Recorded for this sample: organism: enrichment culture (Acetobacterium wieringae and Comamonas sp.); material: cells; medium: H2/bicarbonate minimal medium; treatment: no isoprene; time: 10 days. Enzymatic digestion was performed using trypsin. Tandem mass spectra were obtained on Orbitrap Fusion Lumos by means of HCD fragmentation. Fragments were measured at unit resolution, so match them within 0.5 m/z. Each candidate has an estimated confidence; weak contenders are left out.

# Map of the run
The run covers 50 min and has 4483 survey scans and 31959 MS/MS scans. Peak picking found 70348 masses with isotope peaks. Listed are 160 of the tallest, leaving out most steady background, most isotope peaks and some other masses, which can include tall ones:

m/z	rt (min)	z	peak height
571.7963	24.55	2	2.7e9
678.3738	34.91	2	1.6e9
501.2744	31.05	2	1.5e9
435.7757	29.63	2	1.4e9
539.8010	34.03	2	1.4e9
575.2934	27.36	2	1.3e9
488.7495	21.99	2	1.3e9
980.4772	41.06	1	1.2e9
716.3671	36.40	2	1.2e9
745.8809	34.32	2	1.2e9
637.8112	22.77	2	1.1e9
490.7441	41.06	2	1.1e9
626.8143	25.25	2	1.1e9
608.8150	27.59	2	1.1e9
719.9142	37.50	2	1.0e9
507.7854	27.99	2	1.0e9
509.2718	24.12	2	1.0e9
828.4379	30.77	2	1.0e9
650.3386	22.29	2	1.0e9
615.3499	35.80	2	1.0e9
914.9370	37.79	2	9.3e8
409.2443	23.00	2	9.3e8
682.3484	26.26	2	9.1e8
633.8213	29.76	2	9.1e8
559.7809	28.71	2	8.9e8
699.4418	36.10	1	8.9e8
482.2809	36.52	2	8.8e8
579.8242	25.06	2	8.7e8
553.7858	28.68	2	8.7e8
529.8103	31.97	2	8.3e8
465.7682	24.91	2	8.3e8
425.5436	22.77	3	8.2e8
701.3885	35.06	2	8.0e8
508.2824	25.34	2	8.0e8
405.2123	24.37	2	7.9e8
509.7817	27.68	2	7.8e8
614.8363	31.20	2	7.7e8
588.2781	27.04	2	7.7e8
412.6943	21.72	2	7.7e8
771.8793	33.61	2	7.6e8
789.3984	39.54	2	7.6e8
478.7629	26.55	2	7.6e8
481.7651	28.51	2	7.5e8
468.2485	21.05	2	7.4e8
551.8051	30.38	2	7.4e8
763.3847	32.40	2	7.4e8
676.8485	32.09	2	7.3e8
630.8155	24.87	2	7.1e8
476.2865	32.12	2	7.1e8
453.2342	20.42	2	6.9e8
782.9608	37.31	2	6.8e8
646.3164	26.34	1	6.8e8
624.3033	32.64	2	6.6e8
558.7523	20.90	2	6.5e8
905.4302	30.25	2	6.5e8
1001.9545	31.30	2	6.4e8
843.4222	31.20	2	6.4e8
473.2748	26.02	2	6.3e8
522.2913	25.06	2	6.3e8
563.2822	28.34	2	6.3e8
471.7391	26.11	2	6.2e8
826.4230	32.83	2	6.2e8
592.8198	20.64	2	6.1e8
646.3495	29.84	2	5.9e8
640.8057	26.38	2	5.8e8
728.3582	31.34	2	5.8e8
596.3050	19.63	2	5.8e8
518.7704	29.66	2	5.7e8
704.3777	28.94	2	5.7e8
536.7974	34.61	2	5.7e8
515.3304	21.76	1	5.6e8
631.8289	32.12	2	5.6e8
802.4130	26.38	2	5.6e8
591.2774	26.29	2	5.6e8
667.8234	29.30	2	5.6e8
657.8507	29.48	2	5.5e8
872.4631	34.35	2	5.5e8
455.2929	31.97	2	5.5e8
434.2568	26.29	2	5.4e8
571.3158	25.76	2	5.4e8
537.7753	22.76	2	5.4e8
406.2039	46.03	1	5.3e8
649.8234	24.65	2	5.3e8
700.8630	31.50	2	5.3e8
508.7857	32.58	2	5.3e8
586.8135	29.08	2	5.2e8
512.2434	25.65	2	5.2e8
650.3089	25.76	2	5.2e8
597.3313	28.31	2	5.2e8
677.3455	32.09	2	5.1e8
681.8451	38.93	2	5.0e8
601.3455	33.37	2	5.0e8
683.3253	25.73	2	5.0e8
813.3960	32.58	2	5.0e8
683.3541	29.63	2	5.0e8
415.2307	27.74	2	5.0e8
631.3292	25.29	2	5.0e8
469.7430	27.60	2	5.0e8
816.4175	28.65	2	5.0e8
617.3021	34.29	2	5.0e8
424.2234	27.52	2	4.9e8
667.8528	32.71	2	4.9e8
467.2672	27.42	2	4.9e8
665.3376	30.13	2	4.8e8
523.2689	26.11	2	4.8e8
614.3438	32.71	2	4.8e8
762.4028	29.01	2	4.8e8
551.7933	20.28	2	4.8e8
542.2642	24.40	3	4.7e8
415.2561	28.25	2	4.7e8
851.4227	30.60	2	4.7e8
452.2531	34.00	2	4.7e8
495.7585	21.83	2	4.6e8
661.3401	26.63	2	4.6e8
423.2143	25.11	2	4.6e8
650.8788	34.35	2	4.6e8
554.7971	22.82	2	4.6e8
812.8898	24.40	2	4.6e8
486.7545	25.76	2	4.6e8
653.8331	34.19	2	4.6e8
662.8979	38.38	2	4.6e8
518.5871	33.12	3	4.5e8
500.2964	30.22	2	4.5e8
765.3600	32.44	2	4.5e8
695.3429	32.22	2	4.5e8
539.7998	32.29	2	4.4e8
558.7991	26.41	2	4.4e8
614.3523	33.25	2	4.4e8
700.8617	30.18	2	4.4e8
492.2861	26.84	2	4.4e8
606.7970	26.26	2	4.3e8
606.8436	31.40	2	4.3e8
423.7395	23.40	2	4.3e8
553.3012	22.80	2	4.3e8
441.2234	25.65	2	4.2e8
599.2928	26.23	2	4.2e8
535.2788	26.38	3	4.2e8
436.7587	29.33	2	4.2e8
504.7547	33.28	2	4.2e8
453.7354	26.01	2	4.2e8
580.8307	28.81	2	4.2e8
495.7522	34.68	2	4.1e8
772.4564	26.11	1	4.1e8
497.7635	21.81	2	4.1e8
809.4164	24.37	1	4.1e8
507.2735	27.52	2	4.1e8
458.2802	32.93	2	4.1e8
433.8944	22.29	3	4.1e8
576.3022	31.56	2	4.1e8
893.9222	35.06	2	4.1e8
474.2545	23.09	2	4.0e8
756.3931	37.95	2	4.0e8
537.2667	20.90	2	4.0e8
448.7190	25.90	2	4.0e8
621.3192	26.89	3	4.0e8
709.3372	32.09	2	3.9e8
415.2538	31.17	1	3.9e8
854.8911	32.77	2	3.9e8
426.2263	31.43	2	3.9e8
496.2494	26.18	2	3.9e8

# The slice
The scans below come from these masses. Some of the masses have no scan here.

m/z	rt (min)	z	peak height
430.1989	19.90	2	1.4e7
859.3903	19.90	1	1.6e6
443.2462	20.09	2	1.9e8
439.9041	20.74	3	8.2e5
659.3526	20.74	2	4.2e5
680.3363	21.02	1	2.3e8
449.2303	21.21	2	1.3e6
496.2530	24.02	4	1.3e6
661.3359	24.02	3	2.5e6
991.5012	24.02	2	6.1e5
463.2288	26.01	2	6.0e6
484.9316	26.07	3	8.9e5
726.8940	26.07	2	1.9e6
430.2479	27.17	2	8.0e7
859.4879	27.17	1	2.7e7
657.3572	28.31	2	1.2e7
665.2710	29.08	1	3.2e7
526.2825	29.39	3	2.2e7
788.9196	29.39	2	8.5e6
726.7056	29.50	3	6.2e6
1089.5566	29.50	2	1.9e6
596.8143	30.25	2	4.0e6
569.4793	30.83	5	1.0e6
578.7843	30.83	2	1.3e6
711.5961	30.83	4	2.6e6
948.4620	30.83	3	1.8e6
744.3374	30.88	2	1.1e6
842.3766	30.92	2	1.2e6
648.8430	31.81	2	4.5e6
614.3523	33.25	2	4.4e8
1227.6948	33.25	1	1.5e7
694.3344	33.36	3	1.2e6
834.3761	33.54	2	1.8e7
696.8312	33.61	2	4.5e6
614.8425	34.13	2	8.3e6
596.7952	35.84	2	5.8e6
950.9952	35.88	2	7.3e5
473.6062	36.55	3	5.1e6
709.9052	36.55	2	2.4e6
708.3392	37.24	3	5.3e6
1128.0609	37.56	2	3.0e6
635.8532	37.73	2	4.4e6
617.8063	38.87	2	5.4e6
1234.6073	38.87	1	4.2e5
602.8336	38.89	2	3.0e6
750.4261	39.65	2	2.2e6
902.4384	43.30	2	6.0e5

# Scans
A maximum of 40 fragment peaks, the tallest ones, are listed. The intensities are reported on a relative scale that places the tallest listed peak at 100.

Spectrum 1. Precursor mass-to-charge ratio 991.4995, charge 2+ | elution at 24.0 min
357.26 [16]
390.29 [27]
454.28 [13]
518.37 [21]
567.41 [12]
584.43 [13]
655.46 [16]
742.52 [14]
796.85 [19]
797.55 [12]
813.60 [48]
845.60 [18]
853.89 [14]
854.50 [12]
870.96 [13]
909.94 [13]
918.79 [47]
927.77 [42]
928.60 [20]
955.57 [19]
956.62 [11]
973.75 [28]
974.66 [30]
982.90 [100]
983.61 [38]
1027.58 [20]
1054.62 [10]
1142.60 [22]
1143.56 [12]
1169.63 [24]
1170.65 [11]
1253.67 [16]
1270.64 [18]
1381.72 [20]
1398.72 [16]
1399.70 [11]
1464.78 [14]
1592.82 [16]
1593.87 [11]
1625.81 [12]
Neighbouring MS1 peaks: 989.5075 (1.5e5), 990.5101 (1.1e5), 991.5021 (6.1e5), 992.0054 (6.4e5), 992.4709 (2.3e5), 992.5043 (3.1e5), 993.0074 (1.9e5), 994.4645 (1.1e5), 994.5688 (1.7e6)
Call: KLDNLQQDVDASHKNEK [0.99]
Annotated peaks: b3 357.26; y3 390.29; b4-NH3 454.28; y4 518.37; b5-NH3 567.41; b5 584.43; y5 655.46; y6 742.52; y7 or y14++ 813.60; y15++ 870.96; b16++ or y16-H2O++ 918.79; y16++ 927.77; b8 955.57; b8 isotope 956.62; precursor-H2O++ 982.90; y9 1027.58; b9 1054.62; y10 1142.60; y10 isotope 1143.56; b10 1169.63; b10 isotope 1170.65; y11-NH3 1253.67; y11 1270.64; y12-NH3 1381.72; y12 1398.72; y12 isotope 1399.70; b13 1464.78; b14 1592.82; b14 isotope 1593.87; y14 1625.81

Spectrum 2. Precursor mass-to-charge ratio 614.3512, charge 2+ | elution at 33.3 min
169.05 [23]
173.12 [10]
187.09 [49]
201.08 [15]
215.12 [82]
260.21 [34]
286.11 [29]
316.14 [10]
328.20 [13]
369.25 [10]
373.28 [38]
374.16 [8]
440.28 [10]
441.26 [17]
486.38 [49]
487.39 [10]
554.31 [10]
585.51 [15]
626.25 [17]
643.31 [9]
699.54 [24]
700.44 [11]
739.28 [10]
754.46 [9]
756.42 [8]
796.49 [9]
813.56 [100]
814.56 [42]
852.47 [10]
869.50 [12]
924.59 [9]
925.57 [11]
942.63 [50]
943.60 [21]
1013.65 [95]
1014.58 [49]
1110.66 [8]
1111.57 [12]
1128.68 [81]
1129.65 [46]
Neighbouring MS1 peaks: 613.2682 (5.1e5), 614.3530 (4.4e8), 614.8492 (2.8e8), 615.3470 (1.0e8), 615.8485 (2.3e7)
Call: VDAENNVLLIK [0.99]
Annotated peaks: a2 187.09; b2 215.12; y2 260.21; b3 286.11; y3 373.28; y3 isotope 374.16; y4 486.38; y4 isotope 487.39; y5 585.51; b6-NH3 626.25; b6 643.31; y6 699.54; y6 isotope 700.44; y7-NH3 796.49; y7 813.56; y7 isotope 814.56; y8-H2O 924.59; y8-NH3 925.57; y8 942.63; y8 isotope 943.60; y9 1013.65; y9 isotope 1014.58; y10-H2O 1110.66; y10-NH3 1111.57; y10 1128.68; y10 isotope 1129.65

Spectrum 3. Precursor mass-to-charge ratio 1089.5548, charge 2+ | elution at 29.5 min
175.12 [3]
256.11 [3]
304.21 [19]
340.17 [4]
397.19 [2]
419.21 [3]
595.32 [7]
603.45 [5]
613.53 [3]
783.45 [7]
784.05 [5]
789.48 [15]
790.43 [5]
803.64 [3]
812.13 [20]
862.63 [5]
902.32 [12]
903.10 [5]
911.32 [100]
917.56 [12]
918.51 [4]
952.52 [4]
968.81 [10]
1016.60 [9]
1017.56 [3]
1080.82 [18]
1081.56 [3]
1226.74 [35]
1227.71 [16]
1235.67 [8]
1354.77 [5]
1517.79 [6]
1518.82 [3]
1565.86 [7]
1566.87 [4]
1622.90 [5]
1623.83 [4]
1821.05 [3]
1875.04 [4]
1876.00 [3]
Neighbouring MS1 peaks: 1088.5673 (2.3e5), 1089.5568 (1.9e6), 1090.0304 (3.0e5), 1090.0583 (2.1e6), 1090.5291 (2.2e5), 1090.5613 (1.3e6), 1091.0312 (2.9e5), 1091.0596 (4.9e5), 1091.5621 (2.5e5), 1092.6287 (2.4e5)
Call: ELDPTGPNQPIVKGEAIDER [0.99]
Annotated peaks: y1 175.12; y2 304.21; b3-H2O 340.17; y3 419.21; b6-H2O 595.32; y5 603.45; b6 613.53; y14++ 783.45; y7 789.48; y7 isotope 790.43; y15++ 812.13; y16++ 862.63; y17-H2O++ 902.32; y17++ 911.32; y8 917.56; y8 isotope 918.51; b9 952.52; y18++ 968.81; y9 1016.60; y9 isotope 1017.56; precursor-H2O++ 1080.82; y11 1226.74; y11 isotope 1227.71; y12 1354.77; y14 1565.86; y14 isotope 1566.87; y15 1622.90; y15 isotope 1623.83; y17 1821.05; b18 1875.04; b18 isotope 1876.00

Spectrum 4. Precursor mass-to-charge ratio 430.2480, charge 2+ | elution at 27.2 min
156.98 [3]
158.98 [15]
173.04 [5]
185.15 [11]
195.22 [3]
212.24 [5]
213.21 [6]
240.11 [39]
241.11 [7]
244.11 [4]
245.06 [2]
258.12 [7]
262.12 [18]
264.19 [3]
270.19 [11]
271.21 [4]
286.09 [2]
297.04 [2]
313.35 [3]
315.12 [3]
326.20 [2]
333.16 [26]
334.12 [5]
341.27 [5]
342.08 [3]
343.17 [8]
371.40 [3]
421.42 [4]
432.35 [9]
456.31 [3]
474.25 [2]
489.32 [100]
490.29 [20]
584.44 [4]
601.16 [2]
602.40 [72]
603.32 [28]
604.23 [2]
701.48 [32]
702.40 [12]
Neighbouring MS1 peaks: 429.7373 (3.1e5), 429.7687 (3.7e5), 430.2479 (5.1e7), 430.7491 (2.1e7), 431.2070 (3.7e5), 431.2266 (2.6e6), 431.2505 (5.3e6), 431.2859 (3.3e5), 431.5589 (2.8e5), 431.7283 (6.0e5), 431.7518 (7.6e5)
Call: GTVLGVADK [0.99]
Annotated peaks: b2 158.98; b3-H2O 240.11; y2-H2O 244.11; b3 258.12; y2 262.12; y3-H2O 315.12; y3 333.16; y4 432.35; y5 489.32; y5 isotope 490.29; y6-H2O 584.44; y6 602.40; y6 isotope 603.32; y7 701.48; y7 isotope 702.40

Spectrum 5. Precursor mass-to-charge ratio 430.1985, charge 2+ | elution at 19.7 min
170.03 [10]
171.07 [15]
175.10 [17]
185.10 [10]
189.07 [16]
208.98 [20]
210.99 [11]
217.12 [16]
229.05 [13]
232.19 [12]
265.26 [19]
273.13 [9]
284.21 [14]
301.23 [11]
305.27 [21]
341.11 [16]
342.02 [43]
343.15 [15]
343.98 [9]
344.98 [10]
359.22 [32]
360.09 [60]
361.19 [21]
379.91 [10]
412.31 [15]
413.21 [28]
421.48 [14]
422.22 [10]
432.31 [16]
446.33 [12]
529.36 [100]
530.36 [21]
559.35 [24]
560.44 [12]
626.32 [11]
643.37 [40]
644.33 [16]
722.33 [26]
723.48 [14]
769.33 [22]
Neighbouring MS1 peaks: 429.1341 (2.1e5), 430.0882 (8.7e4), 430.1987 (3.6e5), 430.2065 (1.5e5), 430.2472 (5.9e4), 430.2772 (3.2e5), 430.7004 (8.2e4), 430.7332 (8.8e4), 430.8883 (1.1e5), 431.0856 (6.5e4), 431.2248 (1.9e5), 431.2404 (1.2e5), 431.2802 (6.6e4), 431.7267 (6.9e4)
Call: TDNPAEGR [0.99]
Annotated peaks: y1 175.10; a2 189.07; b2 217.12; y2 232.19; y5++ 265.26; y3 361.19; y7++ 379.91; precursor-H2O++ 421.48; y4 432.31; y5 529.36; y5 isotope 530.36; y6-NH3 626.32; y6 643.37; y6 isotope 644.33

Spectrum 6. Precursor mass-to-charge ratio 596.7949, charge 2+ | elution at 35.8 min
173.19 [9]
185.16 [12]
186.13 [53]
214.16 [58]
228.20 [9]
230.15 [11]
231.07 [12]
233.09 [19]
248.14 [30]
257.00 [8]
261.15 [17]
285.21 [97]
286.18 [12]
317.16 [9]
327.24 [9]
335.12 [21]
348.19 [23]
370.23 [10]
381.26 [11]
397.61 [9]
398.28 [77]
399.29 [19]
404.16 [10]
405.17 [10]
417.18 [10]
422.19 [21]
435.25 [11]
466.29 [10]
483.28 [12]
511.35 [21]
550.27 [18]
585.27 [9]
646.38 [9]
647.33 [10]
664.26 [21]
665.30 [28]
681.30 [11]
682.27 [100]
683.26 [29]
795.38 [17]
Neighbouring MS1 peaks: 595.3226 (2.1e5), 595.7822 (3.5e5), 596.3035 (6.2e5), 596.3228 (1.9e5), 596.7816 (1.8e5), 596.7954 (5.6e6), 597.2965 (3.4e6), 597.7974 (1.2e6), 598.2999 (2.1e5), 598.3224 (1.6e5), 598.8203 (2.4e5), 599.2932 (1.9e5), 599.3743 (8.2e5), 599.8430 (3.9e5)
Call: NVALLPYSSN[+0.9840]N [0.70] / NVALLPYSSNN[+0.9840] [0.30]
The peaks do not settle the modification site.
Annotated peaks (best match): a2 186.13; b2 214.16; y2-H2O 230.15; y2-NH3 231.07; y2 248.14; b3 285.21; y3-H2O 317.16; y3 335.12; a4 370.23; b4-NH3 381.26; b4 398.28; b4 isotope 399.29; y4-H2O 404.16; y4-NH3 405.17; y4 422.19; b5 511.35; y5 585.27; y6-H2O 664.26; y6-NH3 665.30; y6 682.27; y6 isotope 683.26; y7 795.38

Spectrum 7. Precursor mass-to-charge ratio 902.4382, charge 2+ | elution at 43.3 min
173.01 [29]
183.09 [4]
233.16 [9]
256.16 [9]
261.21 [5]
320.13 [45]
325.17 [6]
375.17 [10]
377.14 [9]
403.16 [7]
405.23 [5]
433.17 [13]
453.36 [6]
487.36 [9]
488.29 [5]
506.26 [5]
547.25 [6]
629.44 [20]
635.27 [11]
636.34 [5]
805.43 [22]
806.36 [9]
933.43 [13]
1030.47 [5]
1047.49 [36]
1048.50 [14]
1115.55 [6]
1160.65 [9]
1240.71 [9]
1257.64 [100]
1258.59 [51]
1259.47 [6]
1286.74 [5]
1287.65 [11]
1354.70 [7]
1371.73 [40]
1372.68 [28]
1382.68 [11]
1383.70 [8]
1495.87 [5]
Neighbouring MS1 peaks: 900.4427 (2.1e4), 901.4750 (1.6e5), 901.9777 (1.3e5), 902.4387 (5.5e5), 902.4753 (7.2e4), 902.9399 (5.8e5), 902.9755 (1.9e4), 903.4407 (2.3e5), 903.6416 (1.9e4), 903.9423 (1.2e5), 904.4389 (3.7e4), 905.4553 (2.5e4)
Call: [+43.0058]-EFINPINQGIEEAMR [0.90]
Annotated peaks: b1 173.01; b2 320.13; y3 377.14; y7++ 403.16; a3 405.23; b3 433.17; y4 506.26; b4 547.25; y11++ 629.44; y5 635.27; y5 isotope 636.34; y7 805.43; y7 isotope 806.36; y8 933.43; y9-NH3 1030.47; y9 1047.49; y9 isotope 1048.50; y10 1160.65; y11 1257.64; y11 isotope 1258.59; y12-NH3 1354.70; y12 1371.73; y12 isotope 1372.68

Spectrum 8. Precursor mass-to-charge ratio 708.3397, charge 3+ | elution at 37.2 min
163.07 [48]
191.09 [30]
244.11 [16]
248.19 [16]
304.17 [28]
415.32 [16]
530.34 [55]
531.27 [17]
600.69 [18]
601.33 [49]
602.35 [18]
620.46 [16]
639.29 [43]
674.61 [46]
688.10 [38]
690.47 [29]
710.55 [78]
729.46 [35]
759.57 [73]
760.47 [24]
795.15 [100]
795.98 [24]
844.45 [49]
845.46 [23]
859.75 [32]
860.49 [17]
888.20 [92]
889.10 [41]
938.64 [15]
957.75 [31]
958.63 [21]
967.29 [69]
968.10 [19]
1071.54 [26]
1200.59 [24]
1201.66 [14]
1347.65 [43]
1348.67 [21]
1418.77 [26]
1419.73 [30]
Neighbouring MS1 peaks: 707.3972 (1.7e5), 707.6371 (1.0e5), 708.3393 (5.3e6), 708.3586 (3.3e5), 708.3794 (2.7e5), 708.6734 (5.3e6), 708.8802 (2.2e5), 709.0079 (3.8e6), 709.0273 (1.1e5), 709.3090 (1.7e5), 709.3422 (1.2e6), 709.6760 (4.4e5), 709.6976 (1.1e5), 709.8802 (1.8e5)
Call: [+43.0058]-FGTGEAVAFENIDKAPEER [0.80]
Annotated peaks: a1 163.07; b1 191.09; b2 248.19; y2 304.17; y3-H2O 415.32; y4 530.34; y4 isotope 531.27; y10++ 600.69; y5 601.33; y5 isotope 602.35; y11++ 674.61; y6 729.46; y13++ 759.57; y14++ 795.15; y7 844.45; y7 isotope 845.46; y15++ 859.75; y16++ 888.20; y17++ 938.64; y18++ 967.29; y9 1071.54; y10 1200.59; y10 isotope 1201.66; y11 1347.65; y11 isotope 1348.67; y12 1418.77

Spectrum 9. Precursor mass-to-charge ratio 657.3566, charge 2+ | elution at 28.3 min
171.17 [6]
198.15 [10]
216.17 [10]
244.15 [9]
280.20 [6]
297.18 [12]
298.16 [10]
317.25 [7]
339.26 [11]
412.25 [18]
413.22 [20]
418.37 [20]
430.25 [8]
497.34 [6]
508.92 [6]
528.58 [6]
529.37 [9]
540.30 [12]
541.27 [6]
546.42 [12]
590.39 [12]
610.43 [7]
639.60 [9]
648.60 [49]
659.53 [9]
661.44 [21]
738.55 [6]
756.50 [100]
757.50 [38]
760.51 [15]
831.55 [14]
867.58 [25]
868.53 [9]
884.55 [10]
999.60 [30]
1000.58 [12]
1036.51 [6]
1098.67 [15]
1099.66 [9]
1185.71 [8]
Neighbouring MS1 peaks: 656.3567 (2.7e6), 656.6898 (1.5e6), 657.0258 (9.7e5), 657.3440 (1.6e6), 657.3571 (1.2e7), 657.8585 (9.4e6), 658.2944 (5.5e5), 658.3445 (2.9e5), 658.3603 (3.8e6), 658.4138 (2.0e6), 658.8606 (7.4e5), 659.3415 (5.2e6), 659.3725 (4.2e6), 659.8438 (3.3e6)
Call: QSVDQPLQTGIK [0.99]
Annotated peaks: b2-H2O 198.15; b2 216.17; b3-H2O 297.18; y3 317.25; b4-H2O 412.25; b4-NH3 413.22; y4 418.37; b4 430.25; y5-NH3 529.37; b5-H2O 540.30; y5 546.42; precursor-H2O++ 648.60; y6 659.53; y7-H2O 738.55; y7 756.50; y7 isotope 757.50; y8-NH3 867.58; y8-NH3 isotope 868.53; y8 884.55; y9 999.60; y9 isotope 1000.58; b10-H2O 1036.51; y10 1098.67; y10 isotope 1099.66; y11 1185.71

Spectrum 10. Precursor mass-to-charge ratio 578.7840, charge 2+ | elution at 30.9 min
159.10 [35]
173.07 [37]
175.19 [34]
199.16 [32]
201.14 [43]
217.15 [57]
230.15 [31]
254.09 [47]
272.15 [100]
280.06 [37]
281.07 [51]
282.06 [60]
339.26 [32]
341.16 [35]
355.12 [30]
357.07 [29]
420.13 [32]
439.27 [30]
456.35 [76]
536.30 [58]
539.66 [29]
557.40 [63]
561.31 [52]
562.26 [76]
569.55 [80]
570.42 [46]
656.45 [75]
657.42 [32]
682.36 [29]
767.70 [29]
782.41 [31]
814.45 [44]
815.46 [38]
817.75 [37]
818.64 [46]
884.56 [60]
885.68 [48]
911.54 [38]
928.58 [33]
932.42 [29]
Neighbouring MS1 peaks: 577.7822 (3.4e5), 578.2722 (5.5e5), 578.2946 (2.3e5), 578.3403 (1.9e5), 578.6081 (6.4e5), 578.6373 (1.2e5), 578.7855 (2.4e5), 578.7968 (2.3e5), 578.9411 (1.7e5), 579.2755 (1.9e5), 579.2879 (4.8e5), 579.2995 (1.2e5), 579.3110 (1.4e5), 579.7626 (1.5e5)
Call: no peptide assigned

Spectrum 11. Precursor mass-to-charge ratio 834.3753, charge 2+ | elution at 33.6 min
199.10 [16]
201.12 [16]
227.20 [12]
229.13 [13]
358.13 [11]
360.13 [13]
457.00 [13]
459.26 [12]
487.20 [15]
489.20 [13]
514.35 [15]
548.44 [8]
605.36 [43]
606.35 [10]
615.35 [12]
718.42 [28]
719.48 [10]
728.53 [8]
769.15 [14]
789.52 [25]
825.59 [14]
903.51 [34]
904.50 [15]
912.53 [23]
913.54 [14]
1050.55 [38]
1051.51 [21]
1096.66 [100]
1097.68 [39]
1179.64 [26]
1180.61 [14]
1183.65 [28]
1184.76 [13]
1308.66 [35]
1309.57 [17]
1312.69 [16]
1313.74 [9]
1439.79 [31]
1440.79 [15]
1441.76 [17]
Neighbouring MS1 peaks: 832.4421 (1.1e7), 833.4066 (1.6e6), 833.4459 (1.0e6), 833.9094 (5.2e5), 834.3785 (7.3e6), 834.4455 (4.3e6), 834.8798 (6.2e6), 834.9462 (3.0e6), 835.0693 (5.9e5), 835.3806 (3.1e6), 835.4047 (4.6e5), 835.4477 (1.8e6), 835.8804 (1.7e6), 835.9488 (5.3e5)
Call: MPMEEFNAIGTNTGR [0.99]
Annotated peaks: a2 201.12; b2 229.13; b3 360.13; b4 489.20; y5 548.44; y6 605.36; y6 isotope 606.35; y7 718.42; y7 isotope 719.48; y14++ 769.15; y8 789.52; precursor-H2O++ 825.59; y9 903.51; y9 isotope 904.50; y10 1050.55; y10 isotope 1051.51; y11 1179.64; y11 isotope 1180.61; y12 1308.66; y12 isotope 1309.57; y13 1439.79; y13 isotope 1440.79

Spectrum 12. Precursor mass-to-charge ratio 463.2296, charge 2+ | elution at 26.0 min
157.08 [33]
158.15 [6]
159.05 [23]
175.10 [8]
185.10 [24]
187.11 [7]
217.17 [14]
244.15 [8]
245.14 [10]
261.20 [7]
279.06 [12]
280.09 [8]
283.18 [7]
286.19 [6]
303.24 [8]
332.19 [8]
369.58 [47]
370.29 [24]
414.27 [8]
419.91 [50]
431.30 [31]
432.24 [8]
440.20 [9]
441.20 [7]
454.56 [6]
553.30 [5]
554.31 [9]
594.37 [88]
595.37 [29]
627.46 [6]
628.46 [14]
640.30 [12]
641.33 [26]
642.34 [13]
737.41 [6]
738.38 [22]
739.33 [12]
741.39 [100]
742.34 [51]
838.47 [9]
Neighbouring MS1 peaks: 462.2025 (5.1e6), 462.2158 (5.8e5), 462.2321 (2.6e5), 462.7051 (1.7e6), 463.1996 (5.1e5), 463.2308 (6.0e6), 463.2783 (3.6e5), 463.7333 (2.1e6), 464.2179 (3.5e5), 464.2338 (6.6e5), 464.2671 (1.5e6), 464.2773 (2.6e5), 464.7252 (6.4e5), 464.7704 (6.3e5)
Call: SPFYQQR [0.99]
Annotated peaks: a2 157.08; y1 175.10; b2 185.10; y2-NH3 286.19; y2 303.24; b3 332.19; y3-NH3 414.27; y6++ 419.91; y3 431.30; y3 isotope 432.24; y4 594.37; y4 isotope 595.37; y5 741.39; y5 isotope 742.34; y6 838.47

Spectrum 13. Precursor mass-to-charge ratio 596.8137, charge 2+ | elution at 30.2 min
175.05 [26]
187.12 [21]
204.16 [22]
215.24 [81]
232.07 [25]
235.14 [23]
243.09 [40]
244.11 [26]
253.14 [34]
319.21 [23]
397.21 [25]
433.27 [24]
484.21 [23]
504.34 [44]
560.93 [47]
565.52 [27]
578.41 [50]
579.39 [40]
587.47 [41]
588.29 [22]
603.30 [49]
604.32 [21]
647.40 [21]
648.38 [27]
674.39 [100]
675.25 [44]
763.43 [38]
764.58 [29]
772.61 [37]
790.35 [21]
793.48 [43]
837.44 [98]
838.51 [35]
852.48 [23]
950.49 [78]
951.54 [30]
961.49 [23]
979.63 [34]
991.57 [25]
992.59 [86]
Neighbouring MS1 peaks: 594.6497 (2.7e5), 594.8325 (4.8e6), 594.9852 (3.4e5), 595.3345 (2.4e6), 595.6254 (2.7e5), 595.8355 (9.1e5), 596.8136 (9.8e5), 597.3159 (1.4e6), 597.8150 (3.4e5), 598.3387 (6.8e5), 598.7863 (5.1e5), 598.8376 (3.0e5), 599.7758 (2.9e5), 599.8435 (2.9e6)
Call: EILYAVNAGDK [0.90]
Annotated peaks: a2 215.24; b2 243.09; y3 319.21; y5 504.34; precursor-H2O++ 587.47; y6 603.30; y6 isotope 604.32; y7 674.39; y7 isotope 675.25; y8 837.44; y8 isotope 838.51; y9 950.49; y9 isotope 951.54

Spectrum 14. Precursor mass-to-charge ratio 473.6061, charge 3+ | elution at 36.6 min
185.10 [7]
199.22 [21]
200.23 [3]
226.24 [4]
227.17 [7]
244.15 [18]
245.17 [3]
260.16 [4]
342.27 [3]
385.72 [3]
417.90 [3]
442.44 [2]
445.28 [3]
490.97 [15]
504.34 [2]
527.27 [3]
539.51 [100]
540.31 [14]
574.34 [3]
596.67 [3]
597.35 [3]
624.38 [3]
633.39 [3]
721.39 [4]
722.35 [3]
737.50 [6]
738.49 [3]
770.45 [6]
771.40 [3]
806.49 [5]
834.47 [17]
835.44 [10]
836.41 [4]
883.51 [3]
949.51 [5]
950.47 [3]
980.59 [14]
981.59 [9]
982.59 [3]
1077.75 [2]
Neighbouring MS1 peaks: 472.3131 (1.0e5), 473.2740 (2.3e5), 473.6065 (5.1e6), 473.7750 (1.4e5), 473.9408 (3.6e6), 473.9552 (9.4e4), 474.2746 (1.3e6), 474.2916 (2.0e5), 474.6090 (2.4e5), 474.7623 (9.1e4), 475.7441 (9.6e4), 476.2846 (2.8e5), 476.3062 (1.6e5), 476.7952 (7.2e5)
Call: LLDPPLHEFLPK [0.99]
Annotated peaks: a2 199.22; y2-H2O 226.24; y2 244.15; b3 342.27; y6++ 385.72; y7++ 442.44; y8++ 490.97; y4 504.34; y9++ 539.51; y5 633.39; y6 770.45; y6 isotope 771.40; y7 883.51; y8 980.59; y8 isotope 981.59; y9 1077.75

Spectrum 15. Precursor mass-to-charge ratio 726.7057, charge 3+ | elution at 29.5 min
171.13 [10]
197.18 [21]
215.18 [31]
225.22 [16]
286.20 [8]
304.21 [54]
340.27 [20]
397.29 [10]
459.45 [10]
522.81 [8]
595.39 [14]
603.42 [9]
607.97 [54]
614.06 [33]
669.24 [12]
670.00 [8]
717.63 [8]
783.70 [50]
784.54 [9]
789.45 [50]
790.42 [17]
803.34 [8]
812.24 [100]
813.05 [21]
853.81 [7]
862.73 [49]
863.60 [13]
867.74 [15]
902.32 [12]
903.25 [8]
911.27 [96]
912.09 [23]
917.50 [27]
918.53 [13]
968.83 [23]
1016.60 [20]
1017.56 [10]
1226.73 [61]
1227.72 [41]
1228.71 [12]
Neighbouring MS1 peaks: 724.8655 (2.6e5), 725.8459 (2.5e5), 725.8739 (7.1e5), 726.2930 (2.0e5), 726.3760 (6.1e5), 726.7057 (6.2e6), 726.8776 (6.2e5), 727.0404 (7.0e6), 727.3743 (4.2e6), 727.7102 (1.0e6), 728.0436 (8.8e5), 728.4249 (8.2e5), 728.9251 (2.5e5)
Same neutral mass as scan 3, in a different charge state and at about the same time. The peaks in common include scan 3's y8, y9, y11, y14++, y15++, y16++, y17++ and y18++.
Call: ELDPTGPNQPIVKGEAIDER [0.99]
Annotated peaks: a2 215.18; b2-H2O 225.22; y2-H2O 286.20; y2 304.21; b3-H2O 340.27; y8++ 459.45; y14+++ 522.81; b6-H2O 595.39; y5 603.42; y17+++ 607.97; y11++ 614.06; y14++ 783.70; y7 789.45; y7 isotope 790.42; y15++ 812.24; y16++ 862.73; y17++ 911.27; y8 917.50; y8 isotope 918.53; y18++ 968.83; y9 1016.60; y9 isotope 1017.56; y11 1226.73; y11 isotope 1227.72

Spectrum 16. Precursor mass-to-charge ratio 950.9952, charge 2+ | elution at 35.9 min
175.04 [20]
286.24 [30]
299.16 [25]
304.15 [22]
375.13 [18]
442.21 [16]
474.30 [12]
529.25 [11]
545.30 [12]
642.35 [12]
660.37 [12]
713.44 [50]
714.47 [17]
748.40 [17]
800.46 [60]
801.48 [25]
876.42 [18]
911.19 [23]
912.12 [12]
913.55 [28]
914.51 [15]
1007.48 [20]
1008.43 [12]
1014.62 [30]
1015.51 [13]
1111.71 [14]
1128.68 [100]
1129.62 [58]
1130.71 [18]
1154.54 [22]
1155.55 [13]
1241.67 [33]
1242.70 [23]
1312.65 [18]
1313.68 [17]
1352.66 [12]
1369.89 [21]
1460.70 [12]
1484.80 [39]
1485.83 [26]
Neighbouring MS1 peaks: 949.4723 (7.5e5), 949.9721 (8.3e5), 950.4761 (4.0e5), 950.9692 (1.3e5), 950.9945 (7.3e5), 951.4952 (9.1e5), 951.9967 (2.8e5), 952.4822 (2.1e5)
Call: AMTIDQINTLSPAAVAER [0.99]
Annotated peaks: a2 or y1 175.04; b3-H2O 286.24; y2 or b3 304.15; y3 375.13; y4 474.30; y5 545.30; b6-H2O 642.35; b6 660.37; y7 713.44; y7 isotope 714.47; y8 800.46; y8 isotope 801.48; y9 913.55; y9 isotope 914.51; y10 1014.62; y10 isotope 1015.51; y11 1128.68; y11 isotope 1129.62; y12 1241.67; y12 isotope 1242.70; y13-NH3 1352.66; y13 1369.89; y14 1484.80; y14 isotope 1485.83

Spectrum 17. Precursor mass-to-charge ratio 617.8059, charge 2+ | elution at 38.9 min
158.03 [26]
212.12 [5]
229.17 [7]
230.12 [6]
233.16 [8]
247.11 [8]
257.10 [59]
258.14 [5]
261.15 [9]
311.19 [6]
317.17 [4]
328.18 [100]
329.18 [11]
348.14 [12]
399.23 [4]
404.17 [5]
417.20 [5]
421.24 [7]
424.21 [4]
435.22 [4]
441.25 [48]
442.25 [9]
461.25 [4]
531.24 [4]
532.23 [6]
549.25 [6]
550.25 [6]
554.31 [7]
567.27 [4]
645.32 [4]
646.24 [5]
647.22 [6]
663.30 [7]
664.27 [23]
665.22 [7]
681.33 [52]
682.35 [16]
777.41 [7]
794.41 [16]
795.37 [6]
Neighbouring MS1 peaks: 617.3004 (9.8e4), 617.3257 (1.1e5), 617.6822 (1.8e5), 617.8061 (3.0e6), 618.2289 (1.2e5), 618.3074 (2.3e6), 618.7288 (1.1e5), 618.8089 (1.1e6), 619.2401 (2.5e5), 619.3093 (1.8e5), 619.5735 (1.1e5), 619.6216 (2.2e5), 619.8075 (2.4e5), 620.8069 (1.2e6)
Call: [+43.0058]-NVALLPYSSNN [0.90]
Annotated peaks: b1 158.03; y2 247.11; b2 257.10; b3-NH3 311.19; y3-NH3 317.17; b3 328.18; y4-NH3 404.17; y4 421.24; b4-NH3 424.21; b4 441.25; b4 isotope 442.25; b5 554.31; y5-NH3 567.27; y6-H2O 663.30; y6-NH3 664.27; y6-NH3 isotope 665.22; y6 681.33; y6 isotope 682.35; y7-NH3 777.41; y7 794.41; y7 isotope 795.37

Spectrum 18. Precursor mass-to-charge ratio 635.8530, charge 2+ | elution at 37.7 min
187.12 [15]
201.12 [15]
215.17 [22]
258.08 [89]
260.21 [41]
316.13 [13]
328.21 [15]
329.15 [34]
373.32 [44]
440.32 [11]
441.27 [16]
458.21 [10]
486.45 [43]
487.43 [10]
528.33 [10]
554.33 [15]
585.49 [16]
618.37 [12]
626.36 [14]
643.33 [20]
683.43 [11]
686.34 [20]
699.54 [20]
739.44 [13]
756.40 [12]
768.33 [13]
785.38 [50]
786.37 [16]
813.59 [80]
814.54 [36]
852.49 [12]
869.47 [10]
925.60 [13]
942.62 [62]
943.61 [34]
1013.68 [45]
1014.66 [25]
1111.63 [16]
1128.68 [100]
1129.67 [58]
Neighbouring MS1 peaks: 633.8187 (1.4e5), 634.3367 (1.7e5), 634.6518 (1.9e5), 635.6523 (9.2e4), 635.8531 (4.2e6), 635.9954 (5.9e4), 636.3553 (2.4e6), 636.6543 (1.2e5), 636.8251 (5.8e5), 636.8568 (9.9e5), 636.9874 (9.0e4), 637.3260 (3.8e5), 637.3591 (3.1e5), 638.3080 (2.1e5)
Against scan 2, this peptide measures about 43.00 Da heavier. Recurring here: scan 2's y3, y4, y5, y6, y7, y8, y9 and y10. Shifted by that mass: that scan's b2 to 258.08, b3 to 329.15, b6 to 686.34.
Call: [+43.0058]-VDAENNVLLIK [0.60]
Annotated peaks: b2 258.08; y2 260.21; b3 329.15; y3 373.32; b4-H2O 440.32; b4-NH3 441.27; b4 458.21; y4 486.45; y4 isotope 487.43; b5-H2O 554.33; y5 585.49; b6 686.34; y6 699.54; b7-NH3 768.33; b7 785.38; b7 isotope 786.37; y7 813.59; y7 isotope 814.54; y8-NH3 925.60; y8 942.62; y8 isotope 943.61; y9 1013.68; y9 isotope 1014.66; y10-NH3 1111.63; y10 1128.68; y10 isotope 1129.67

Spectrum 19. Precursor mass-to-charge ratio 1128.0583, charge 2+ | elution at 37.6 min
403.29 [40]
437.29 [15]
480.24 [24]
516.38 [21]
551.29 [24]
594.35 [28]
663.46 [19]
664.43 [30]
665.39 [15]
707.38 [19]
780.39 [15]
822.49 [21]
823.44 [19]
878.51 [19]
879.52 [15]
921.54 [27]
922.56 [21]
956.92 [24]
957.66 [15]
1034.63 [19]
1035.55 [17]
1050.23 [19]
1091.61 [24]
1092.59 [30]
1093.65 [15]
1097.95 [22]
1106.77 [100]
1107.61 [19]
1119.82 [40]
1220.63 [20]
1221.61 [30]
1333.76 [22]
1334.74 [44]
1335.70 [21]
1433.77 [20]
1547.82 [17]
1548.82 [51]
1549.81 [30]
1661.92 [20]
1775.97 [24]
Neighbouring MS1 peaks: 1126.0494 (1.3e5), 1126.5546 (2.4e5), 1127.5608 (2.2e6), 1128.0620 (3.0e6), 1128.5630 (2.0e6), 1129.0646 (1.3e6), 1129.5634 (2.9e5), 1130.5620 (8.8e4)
Call: unknown

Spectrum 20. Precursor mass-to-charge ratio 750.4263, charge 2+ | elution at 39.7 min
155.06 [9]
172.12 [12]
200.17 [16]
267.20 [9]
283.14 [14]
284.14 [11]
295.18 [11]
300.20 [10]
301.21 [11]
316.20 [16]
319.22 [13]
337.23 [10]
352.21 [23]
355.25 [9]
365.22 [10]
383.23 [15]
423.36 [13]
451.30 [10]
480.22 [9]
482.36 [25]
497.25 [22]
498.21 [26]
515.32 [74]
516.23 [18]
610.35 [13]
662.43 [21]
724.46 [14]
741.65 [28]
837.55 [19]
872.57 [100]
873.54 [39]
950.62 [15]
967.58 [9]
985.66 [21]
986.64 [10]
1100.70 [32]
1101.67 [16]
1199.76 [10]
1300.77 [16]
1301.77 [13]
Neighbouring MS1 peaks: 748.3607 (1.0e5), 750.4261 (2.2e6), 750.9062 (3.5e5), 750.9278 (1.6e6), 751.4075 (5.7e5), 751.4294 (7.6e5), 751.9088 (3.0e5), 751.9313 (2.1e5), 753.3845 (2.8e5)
Call: QATVDLPLFPVTAK [0.99]
Annotated peaks: a2 172.12; b2 200.17; b3-H2O 283.14; b3 301.21; y3 319.22; b4-NH3 383.23; b5-H2O 497.25; b5-NH3 498.21; y5 or b5 515.32; b6-H2O 610.35; y6 662.43; precursor-H2O++ 741.65; y8 872.57; y8 isotope 873.54; b9-H2O 967.58; y9 985.66; y9 isotope 986.64; y10 1100.70; y10 isotope 1101.67; y11 1199.76; y12 1300.77; y12 isotope 1301.77

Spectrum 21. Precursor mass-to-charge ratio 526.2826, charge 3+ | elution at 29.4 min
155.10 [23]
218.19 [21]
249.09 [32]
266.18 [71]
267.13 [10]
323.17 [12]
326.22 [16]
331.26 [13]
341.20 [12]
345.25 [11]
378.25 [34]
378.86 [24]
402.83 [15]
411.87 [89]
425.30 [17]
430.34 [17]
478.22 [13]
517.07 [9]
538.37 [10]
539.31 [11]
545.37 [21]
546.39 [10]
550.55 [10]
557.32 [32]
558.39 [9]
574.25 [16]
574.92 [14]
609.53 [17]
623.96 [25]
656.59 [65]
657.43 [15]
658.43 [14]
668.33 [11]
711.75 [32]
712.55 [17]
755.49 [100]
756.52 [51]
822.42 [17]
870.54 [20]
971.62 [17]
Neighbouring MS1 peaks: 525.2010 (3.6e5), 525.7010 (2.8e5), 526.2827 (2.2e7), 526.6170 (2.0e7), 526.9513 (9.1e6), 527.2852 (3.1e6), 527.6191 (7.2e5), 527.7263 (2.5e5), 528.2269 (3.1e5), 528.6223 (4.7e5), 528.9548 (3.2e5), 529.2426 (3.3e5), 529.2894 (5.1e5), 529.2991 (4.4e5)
Call: HQPDKTDPIDVLAK [0.99]
Annotated peaks: y2 218.19; b2 266.18; y3 331.26; y7++ 378.25; b7-H2O++ 402.83; b7++ 411.87; y4 430.34; b4 478.22; b9++ 517.07; y5 545.37; y5 isotope 546.39; y10++ 550.55; b10++ 574.25; b11++ 623.96; y12++ 656.59; y6 658.43; y7 755.49; y7 isotope 756.52; b7 822.42; y8 870.54; y9 971.62

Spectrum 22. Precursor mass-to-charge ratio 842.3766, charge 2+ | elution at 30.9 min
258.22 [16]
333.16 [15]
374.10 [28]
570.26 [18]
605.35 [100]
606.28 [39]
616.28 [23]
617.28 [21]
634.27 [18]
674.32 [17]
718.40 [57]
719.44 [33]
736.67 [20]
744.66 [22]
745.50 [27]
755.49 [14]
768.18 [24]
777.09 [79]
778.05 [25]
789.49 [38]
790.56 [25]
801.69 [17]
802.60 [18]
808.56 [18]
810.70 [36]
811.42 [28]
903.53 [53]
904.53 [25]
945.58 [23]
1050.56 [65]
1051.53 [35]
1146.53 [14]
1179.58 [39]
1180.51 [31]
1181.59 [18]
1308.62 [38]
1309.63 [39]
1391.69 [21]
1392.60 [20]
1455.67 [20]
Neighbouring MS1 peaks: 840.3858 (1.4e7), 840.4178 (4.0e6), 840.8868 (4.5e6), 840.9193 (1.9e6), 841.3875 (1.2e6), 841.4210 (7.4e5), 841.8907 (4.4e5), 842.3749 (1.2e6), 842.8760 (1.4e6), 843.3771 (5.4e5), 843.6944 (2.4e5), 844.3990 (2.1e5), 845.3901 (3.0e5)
Against scan 11, the neutral mass is about 16.00 Da heavier. Recurring here: that scan's y6, y7, y8, y9, y10, y11 and y12. Shifted by that mass, divided by the ion's charge: scan 11's y13 to 1455.67, y14++ to 777.09.
Call: MPM[+15.9949]EEFNAIGTNTGR [0.85] / M[+15.9949]PMEEFNAIGTNTGR [0.10]
The peaks do not settle the modification site.
Annotated peaks (best match): y3 333.16; y6 605.35; y6 isotope 606.28; b5-H2O 616.28; b5 634.27; y7 718.40; y7 isotope 719.44; y14++ 777.09; y8 789.49; y8 isotope 790.56; y9 903.53; y9 isotope 904.53; y10 1050.56; y10 isotope 1051.53; y11 1179.58; y11 isotope 1180.51; y12 1308.62; y12 isotope 1309.63; y13 1455.67

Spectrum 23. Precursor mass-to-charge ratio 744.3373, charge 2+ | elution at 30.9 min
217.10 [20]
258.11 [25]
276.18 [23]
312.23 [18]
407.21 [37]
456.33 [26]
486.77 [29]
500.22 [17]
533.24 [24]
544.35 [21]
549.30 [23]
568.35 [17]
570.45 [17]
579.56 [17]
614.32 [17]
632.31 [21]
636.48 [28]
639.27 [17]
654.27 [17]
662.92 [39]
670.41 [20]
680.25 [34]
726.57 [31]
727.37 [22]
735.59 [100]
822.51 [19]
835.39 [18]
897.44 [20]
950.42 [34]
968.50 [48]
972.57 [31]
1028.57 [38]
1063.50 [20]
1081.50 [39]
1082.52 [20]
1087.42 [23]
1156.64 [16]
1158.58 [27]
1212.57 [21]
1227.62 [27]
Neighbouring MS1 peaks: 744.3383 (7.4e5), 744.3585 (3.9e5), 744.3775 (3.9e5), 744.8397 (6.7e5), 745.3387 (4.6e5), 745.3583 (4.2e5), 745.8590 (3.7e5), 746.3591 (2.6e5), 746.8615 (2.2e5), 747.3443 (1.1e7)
Call: ESIADHDEAIMEK [0.99]
Annotated peaks: b2 217.10; y2-H2O 258.11; y2 276.18; b3-H2O 312.23; y3 407.21; y8++ 486.77; y9++ 544.35; y11++ 636.48; y12++ 680.25; precursor-H2O++ 735.59; y7 835.39; b8 897.44; b9-H2O 950.42; b9 968.50; y8 972.57; b10-H2O 1063.50; b10 1081.50; b10 isotope 1082.52; y9 1087.42; y10 1158.58; b11 1212.57

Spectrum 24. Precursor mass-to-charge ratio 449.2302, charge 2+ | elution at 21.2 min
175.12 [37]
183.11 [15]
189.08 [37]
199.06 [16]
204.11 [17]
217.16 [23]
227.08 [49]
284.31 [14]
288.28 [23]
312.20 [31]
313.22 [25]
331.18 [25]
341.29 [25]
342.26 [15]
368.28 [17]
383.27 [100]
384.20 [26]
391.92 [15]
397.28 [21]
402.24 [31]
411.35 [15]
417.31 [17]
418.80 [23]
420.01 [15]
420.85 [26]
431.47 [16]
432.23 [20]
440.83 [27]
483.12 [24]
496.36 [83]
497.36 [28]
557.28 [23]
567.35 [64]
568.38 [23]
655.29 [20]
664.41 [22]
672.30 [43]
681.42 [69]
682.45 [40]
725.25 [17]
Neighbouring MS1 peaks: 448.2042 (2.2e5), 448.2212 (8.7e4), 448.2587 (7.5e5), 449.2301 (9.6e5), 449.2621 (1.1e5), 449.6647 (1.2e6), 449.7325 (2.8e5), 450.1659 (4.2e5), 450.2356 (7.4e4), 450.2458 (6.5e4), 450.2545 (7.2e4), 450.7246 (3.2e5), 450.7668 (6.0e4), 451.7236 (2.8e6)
Call: DTNALAHR [0.99]
Annotated peaks: y1 175.12; a2 189.08; b2-H2O 199.06; b2 217.16; y5++ 284.31; y2 312.20; b3 331.18; y6++ 341.29; y3 383.27; y7++ 391.92; b4 402.24; y4 496.36; y4 isotope 497.36; y5 567.35; y5 isotope 568.38; y6-NH3 664.41; y6 681.42; y6 isotope 682.45

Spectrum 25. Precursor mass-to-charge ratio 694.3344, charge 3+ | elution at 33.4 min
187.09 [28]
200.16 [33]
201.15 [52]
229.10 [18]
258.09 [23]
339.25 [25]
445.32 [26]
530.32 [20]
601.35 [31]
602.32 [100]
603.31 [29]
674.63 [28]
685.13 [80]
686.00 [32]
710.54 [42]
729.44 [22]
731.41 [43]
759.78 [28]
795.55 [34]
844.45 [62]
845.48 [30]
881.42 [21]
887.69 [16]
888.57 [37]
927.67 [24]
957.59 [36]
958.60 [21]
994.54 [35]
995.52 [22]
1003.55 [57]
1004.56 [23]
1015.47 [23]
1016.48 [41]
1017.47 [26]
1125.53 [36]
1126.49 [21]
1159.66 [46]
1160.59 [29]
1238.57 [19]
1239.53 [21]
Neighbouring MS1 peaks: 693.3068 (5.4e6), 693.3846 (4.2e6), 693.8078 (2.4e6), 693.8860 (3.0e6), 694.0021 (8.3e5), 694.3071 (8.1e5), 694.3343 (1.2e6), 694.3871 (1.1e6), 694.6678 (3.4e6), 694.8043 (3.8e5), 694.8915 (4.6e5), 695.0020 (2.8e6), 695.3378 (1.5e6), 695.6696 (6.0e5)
Call: FGTGEAVAFEN[+0.9840]IDKAPEER [0.90]
Annotated peaks: b2-H2O 187.09; y4 530.32; y5 601.35; y11++ 674.63; y12++ 710.54; y6 729.44; y13++ 759.78; y14++ 795.55; y7 844.45; y7 isotope 845.48; y16++ 888.57; y8 957.59; y8 isotope 958.60

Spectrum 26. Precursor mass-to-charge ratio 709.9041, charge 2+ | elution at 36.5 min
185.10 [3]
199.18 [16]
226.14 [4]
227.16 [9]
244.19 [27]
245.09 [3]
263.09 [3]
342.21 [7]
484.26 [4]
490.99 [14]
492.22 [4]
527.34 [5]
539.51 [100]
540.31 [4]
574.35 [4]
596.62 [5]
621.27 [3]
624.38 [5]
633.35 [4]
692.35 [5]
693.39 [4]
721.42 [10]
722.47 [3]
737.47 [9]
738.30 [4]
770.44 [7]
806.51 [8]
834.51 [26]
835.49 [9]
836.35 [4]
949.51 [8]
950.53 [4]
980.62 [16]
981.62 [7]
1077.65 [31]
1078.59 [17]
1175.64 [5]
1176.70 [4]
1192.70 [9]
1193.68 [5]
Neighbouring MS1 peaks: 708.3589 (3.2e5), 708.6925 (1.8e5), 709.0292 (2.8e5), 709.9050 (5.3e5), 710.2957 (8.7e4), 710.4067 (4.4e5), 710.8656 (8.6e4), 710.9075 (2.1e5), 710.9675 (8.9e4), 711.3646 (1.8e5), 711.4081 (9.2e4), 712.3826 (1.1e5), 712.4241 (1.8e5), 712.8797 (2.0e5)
Same neutral mass as scan 14, at another charge and at about the same time. Recurring here: scan 14's b3, y2, y5, y6, y8, y8++, y9 and y9++.
Call: LLDPPLHEFLPK [0.99]
Annotated peaks: a2 199.18; y2-H2O 226.14; b2 227.16; y2 244.19; b3 342.21; y8++ 490.99; y9++ 539.51; y5 633.35; y6 770.44; y8 980.62; y8 isotope 981.62; y9 1077.65; y9 isotope 1078.59; y10 1192.70; y10 isotope 1193.68

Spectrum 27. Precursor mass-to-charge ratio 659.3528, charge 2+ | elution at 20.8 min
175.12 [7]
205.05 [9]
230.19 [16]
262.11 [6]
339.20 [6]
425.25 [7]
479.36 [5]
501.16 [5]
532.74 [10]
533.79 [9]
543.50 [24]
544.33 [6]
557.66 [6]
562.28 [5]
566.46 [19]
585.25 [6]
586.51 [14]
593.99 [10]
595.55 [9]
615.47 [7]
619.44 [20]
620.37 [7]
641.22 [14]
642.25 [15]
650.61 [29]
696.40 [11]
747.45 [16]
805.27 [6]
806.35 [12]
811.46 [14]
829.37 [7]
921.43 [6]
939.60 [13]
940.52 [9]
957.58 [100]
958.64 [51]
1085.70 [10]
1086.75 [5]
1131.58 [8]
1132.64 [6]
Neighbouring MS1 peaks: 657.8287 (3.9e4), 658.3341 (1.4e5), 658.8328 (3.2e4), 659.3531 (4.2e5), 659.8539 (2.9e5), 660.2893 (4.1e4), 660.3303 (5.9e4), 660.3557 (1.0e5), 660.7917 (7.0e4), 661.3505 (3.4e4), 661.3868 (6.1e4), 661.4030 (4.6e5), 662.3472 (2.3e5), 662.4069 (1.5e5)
Call: MTKPLKGHYDK [0.99]
Annotated peaks: a2 205.05; y2 262.11; y3 425.25; y8++ 479.36; y9++ 543.50; y4 562.28; b10++ 586.51; y10++ 593.99; y5 619.44; y5 isotope 620.37; precursor-H2O++ 650.61; y6 747.45; y8-H2O 939.60; y8-H2O isotope 940.52; y8 957.58; y8 isotope 958.64; y9 1085.70; y9 isotope 1086.75

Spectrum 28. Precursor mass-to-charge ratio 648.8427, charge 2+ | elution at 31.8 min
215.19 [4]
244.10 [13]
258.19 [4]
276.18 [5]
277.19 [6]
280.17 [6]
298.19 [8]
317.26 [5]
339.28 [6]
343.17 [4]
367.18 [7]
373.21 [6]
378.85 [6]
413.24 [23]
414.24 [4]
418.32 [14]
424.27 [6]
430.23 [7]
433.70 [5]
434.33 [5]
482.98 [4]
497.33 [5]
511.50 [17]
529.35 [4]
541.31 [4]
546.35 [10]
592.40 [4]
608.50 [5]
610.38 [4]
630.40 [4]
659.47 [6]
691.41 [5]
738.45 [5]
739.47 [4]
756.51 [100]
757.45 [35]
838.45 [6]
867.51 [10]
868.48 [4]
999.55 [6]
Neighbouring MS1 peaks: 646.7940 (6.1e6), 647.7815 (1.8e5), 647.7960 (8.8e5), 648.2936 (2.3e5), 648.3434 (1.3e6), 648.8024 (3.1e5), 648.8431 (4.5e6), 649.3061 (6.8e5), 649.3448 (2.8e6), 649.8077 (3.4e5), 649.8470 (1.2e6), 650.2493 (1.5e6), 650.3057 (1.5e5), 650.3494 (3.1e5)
Compared with scan 9, this peptide measures about 17.03 Da lighter. Shared peaks include that scan's y3, y4, y5, y6, y7 and y9. Shifted by that mass: that scan's b4 to 413.24.
Call: [-17.0265]-QSVDQPLQTGIK [0.99]
Annotated peaks: b3-H2O 280.17; b3 298.19; y3 317.26; y7++ 378.85; b4 413.24; b4 isotope 414.24; y4 418.32; y5-NH3 529.35; b5 541.31; y5 546.35; a6 610.38; y6 659.47; y7-H2O 738.45; y7 756.51; y7 isotope 757.45; y8-NH3 867.51; y8-NH3 isotope 868.48; y9 999.55

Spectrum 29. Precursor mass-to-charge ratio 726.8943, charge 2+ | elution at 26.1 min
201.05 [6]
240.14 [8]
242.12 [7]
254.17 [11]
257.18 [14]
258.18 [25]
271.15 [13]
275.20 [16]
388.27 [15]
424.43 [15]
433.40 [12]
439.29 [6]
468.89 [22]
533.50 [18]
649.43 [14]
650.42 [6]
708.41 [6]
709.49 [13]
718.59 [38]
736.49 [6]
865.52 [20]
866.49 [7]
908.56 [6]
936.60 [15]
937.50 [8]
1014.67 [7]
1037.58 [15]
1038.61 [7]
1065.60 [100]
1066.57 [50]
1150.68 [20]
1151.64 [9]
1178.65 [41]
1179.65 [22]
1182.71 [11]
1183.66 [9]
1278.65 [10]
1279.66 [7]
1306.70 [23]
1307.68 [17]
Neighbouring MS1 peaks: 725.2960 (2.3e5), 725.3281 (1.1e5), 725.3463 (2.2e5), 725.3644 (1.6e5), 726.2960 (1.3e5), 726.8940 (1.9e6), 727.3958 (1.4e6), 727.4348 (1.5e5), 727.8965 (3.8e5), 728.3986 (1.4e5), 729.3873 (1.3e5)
Call: NRPAPISEAEIQK [0.99]
Annotated peaks: b2-NH3 254.17; y2-H2O 257.18; y2-NH3 258.18; b2 271.15; y2 275.20; y3 388.27; b8++ 433.40; b4 439.29; b9++ 468.89; b10++ 533.50; b6 649.43; b6 isotope 650.42; a7 708.41; b7 736.49; b8 865.52; b8 isotope 866.49; a9 908.56; b9 936.60; b9 isotope 937.50; y9 1014.67; a10 1037.58; b10 1065.60; b10 isotope 1066.57; a11 1150.68; b11 1178.65; b11 isotope 1179.65; y11 1182.71; y11 isotope 1183.66; b12 1306.70; b12 isotope 1307.68

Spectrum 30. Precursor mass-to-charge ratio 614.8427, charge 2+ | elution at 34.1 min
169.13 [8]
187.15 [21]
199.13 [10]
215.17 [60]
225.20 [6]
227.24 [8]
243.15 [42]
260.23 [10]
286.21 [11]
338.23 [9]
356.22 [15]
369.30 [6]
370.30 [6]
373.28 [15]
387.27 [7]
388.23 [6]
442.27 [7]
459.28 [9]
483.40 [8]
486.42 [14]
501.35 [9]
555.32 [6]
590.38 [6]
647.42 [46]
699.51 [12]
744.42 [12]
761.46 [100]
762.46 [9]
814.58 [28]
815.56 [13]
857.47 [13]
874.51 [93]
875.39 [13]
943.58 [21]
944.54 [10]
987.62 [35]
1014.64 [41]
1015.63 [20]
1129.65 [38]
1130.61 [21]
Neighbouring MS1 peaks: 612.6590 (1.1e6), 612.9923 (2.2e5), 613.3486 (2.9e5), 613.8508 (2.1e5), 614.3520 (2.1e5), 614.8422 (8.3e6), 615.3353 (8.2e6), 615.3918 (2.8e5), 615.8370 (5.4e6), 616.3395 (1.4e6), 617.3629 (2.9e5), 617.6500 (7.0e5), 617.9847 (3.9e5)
Relative to scan 2, the neutral mass is about 0.98 Da heavier. The peaks in common include that scan's b2, b3, y2, y3, y4 and y6.
Call: VDAEN[+0.9840]NVLLIK [0.85] / VDAENN[+0.9840]VLLIK [0.10]
The peaks do not settle the modification site.
Annotated peaks (best match): a2 187.15; b2 215.17; y2 260.23; b3 286.21; y3-NH3 356.22; y3 373.28; a4 387.27; y4 486.42; y6 699.51; y7 814.58; y7 isotope 815.56; y8 943.58; y8 isotope 944.54; y9 1014.64; y9 isotope 1015.63; y10 1129.65; y10 isotope 1130.61

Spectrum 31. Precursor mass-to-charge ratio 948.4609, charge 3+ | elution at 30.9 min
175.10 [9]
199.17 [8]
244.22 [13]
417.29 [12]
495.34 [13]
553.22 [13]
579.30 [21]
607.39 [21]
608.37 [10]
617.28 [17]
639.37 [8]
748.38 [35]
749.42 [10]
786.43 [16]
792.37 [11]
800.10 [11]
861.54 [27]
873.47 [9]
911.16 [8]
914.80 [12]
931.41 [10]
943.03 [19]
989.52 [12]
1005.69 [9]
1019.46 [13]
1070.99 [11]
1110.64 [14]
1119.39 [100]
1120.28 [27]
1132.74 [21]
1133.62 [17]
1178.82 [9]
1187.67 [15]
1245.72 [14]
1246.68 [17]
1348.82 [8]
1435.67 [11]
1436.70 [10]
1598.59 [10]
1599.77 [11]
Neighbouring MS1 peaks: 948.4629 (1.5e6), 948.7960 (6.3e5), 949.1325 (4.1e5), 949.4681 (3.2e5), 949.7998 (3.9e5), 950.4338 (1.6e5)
Call: LLNEHPEADLIYSDEDKLSEDNKR [0.99]
Annotated peaks: y1 175.10; a2 199.17; y3 417.29; y8++ 495.34; a5 579.30; b5 607.39; b5 isotope 608.37; y10++ 617.28; y6 748.38; y6 isotope 749.42; y20+++ 792.37; y13++ 800.10; y7 861.54; y22+++ 873.47; y23+++ 911.16; y8 989.52; b9 1019.46; y18++ 1070.99; y19++ 1119.39; b10 1132.74; b10 isotope 1133.62; y20-H2O++ 1178.82; y20++ 1187.67; b11 1245.72; y11 1348.82; y12 1435.67; y12 isotope 1436.70

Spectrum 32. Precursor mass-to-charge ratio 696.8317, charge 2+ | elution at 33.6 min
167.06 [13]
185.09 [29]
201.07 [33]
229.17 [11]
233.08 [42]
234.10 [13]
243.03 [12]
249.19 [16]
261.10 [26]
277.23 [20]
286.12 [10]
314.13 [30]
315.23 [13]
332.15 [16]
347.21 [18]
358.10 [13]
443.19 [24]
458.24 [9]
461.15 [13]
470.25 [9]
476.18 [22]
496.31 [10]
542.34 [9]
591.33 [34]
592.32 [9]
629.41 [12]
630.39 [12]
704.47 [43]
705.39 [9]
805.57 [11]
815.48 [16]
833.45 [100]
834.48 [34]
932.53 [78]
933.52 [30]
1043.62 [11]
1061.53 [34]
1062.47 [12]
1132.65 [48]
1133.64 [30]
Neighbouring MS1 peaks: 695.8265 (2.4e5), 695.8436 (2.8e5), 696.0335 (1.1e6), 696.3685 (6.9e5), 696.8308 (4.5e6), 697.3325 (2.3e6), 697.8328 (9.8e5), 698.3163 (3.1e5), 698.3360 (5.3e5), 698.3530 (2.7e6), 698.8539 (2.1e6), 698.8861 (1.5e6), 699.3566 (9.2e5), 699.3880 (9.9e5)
Call: EMAEVELDELSK [0.99]
Annotated peaks: a2 233.08; b2-H2O 243.03; b2 261.10; b3-H2O 314.13; b3 332.15; y3 347.21; b4-H2O 443.19; y4-H2O 458.24; b4 461.15; y4 476.18; b5-H2O 542.34; y5 591.33; y5 isotope 592.32; y6 704.47; y6 isotope 705.39; y7-H2O 815.48; y7 833.45; y7 isotope 834.48; y8 932.53; y8 isotope 933.52; y9-H2O 1043.62; y9 1061.53; y9 isotope 1062.47; y10 1132.65; y10 isotope 1133.64

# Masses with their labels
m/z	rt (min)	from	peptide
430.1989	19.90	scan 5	TDNPAEGR
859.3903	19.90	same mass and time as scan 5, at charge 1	TDNPAEGR
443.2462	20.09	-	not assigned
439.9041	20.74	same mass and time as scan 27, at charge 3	MTKPLKGHYDK
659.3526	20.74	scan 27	MTKPLKGHYDK
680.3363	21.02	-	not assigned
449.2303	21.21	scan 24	DTNALAHR
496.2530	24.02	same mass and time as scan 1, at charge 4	KLDNLQQDVDASHKNEK
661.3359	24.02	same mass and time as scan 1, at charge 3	KLDNLQQDVDASHKNEK
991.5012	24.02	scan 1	KLDNLQQDVDASHKNEK
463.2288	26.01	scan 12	SPFYQQR
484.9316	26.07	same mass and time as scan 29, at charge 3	NRPAPISEAEIQK
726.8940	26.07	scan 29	NRPAPISEAEIQK
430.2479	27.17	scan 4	GTVLGVADK
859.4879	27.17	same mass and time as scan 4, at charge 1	GTVLGVADK
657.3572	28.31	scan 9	QSVDQPLQTGIK
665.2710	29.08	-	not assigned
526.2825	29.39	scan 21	HQPDKTDPIDVLAK
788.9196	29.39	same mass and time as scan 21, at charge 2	HQPDKTDPIDVLAK
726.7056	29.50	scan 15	ELDPTGPNQPIVKGEAIDER
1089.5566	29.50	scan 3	ELDPTGPNQPIVKGEAIDER
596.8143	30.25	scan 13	EILYAVNAGDK
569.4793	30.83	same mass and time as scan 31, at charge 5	LLNEHPEADLIYSDEDKLSEDNKR
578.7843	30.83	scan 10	not assigned
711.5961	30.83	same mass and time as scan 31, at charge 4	LLNEHPEADLIYSDEDKLSEDNKR
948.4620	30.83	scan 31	LLNEHPEADLIYSDEDKLSEDNKR
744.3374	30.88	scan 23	ESIADHDEAIMEK
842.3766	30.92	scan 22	MPM[+15.9949]EEFNAIGTNTGR (site uncertain)
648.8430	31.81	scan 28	[-17.0265]-QSVDQPLQTGIK
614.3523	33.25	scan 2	VDAENNVLLIK
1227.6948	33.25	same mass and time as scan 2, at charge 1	VDAENNVLLIK
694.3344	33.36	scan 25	FGTGEAVAFEN[+0.9840]IDKAPEER
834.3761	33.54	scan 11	MPMEEFNAIGTNTGR
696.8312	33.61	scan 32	EMAEVELDELSK
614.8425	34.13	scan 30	VDAEN[+0.9840]NVLLIK (site uncertain)
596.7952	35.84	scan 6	NVALLPYSSN[+0.9840]N (site uncertain)
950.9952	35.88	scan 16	AMTIDQINTLSPAAVAER
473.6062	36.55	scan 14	LLDPPLHEFLPK
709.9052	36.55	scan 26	LLDPPLHEFLPK
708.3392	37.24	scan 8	[+43.0058]-FGTGEAVAFENIDKAPEER (uncertain)
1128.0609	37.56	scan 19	not assigned
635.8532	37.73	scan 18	[+43.0058]-VDAENNVLLIK (uncertain)
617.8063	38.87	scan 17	[+43.0058]-NVALLPYSSNN
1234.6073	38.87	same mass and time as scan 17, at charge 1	[+43.0058]-NVALLPYSSNN
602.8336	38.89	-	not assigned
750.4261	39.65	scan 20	QATVDLPLFPVTAK
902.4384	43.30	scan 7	[+43.0058]-EFINPINQGIEEAMR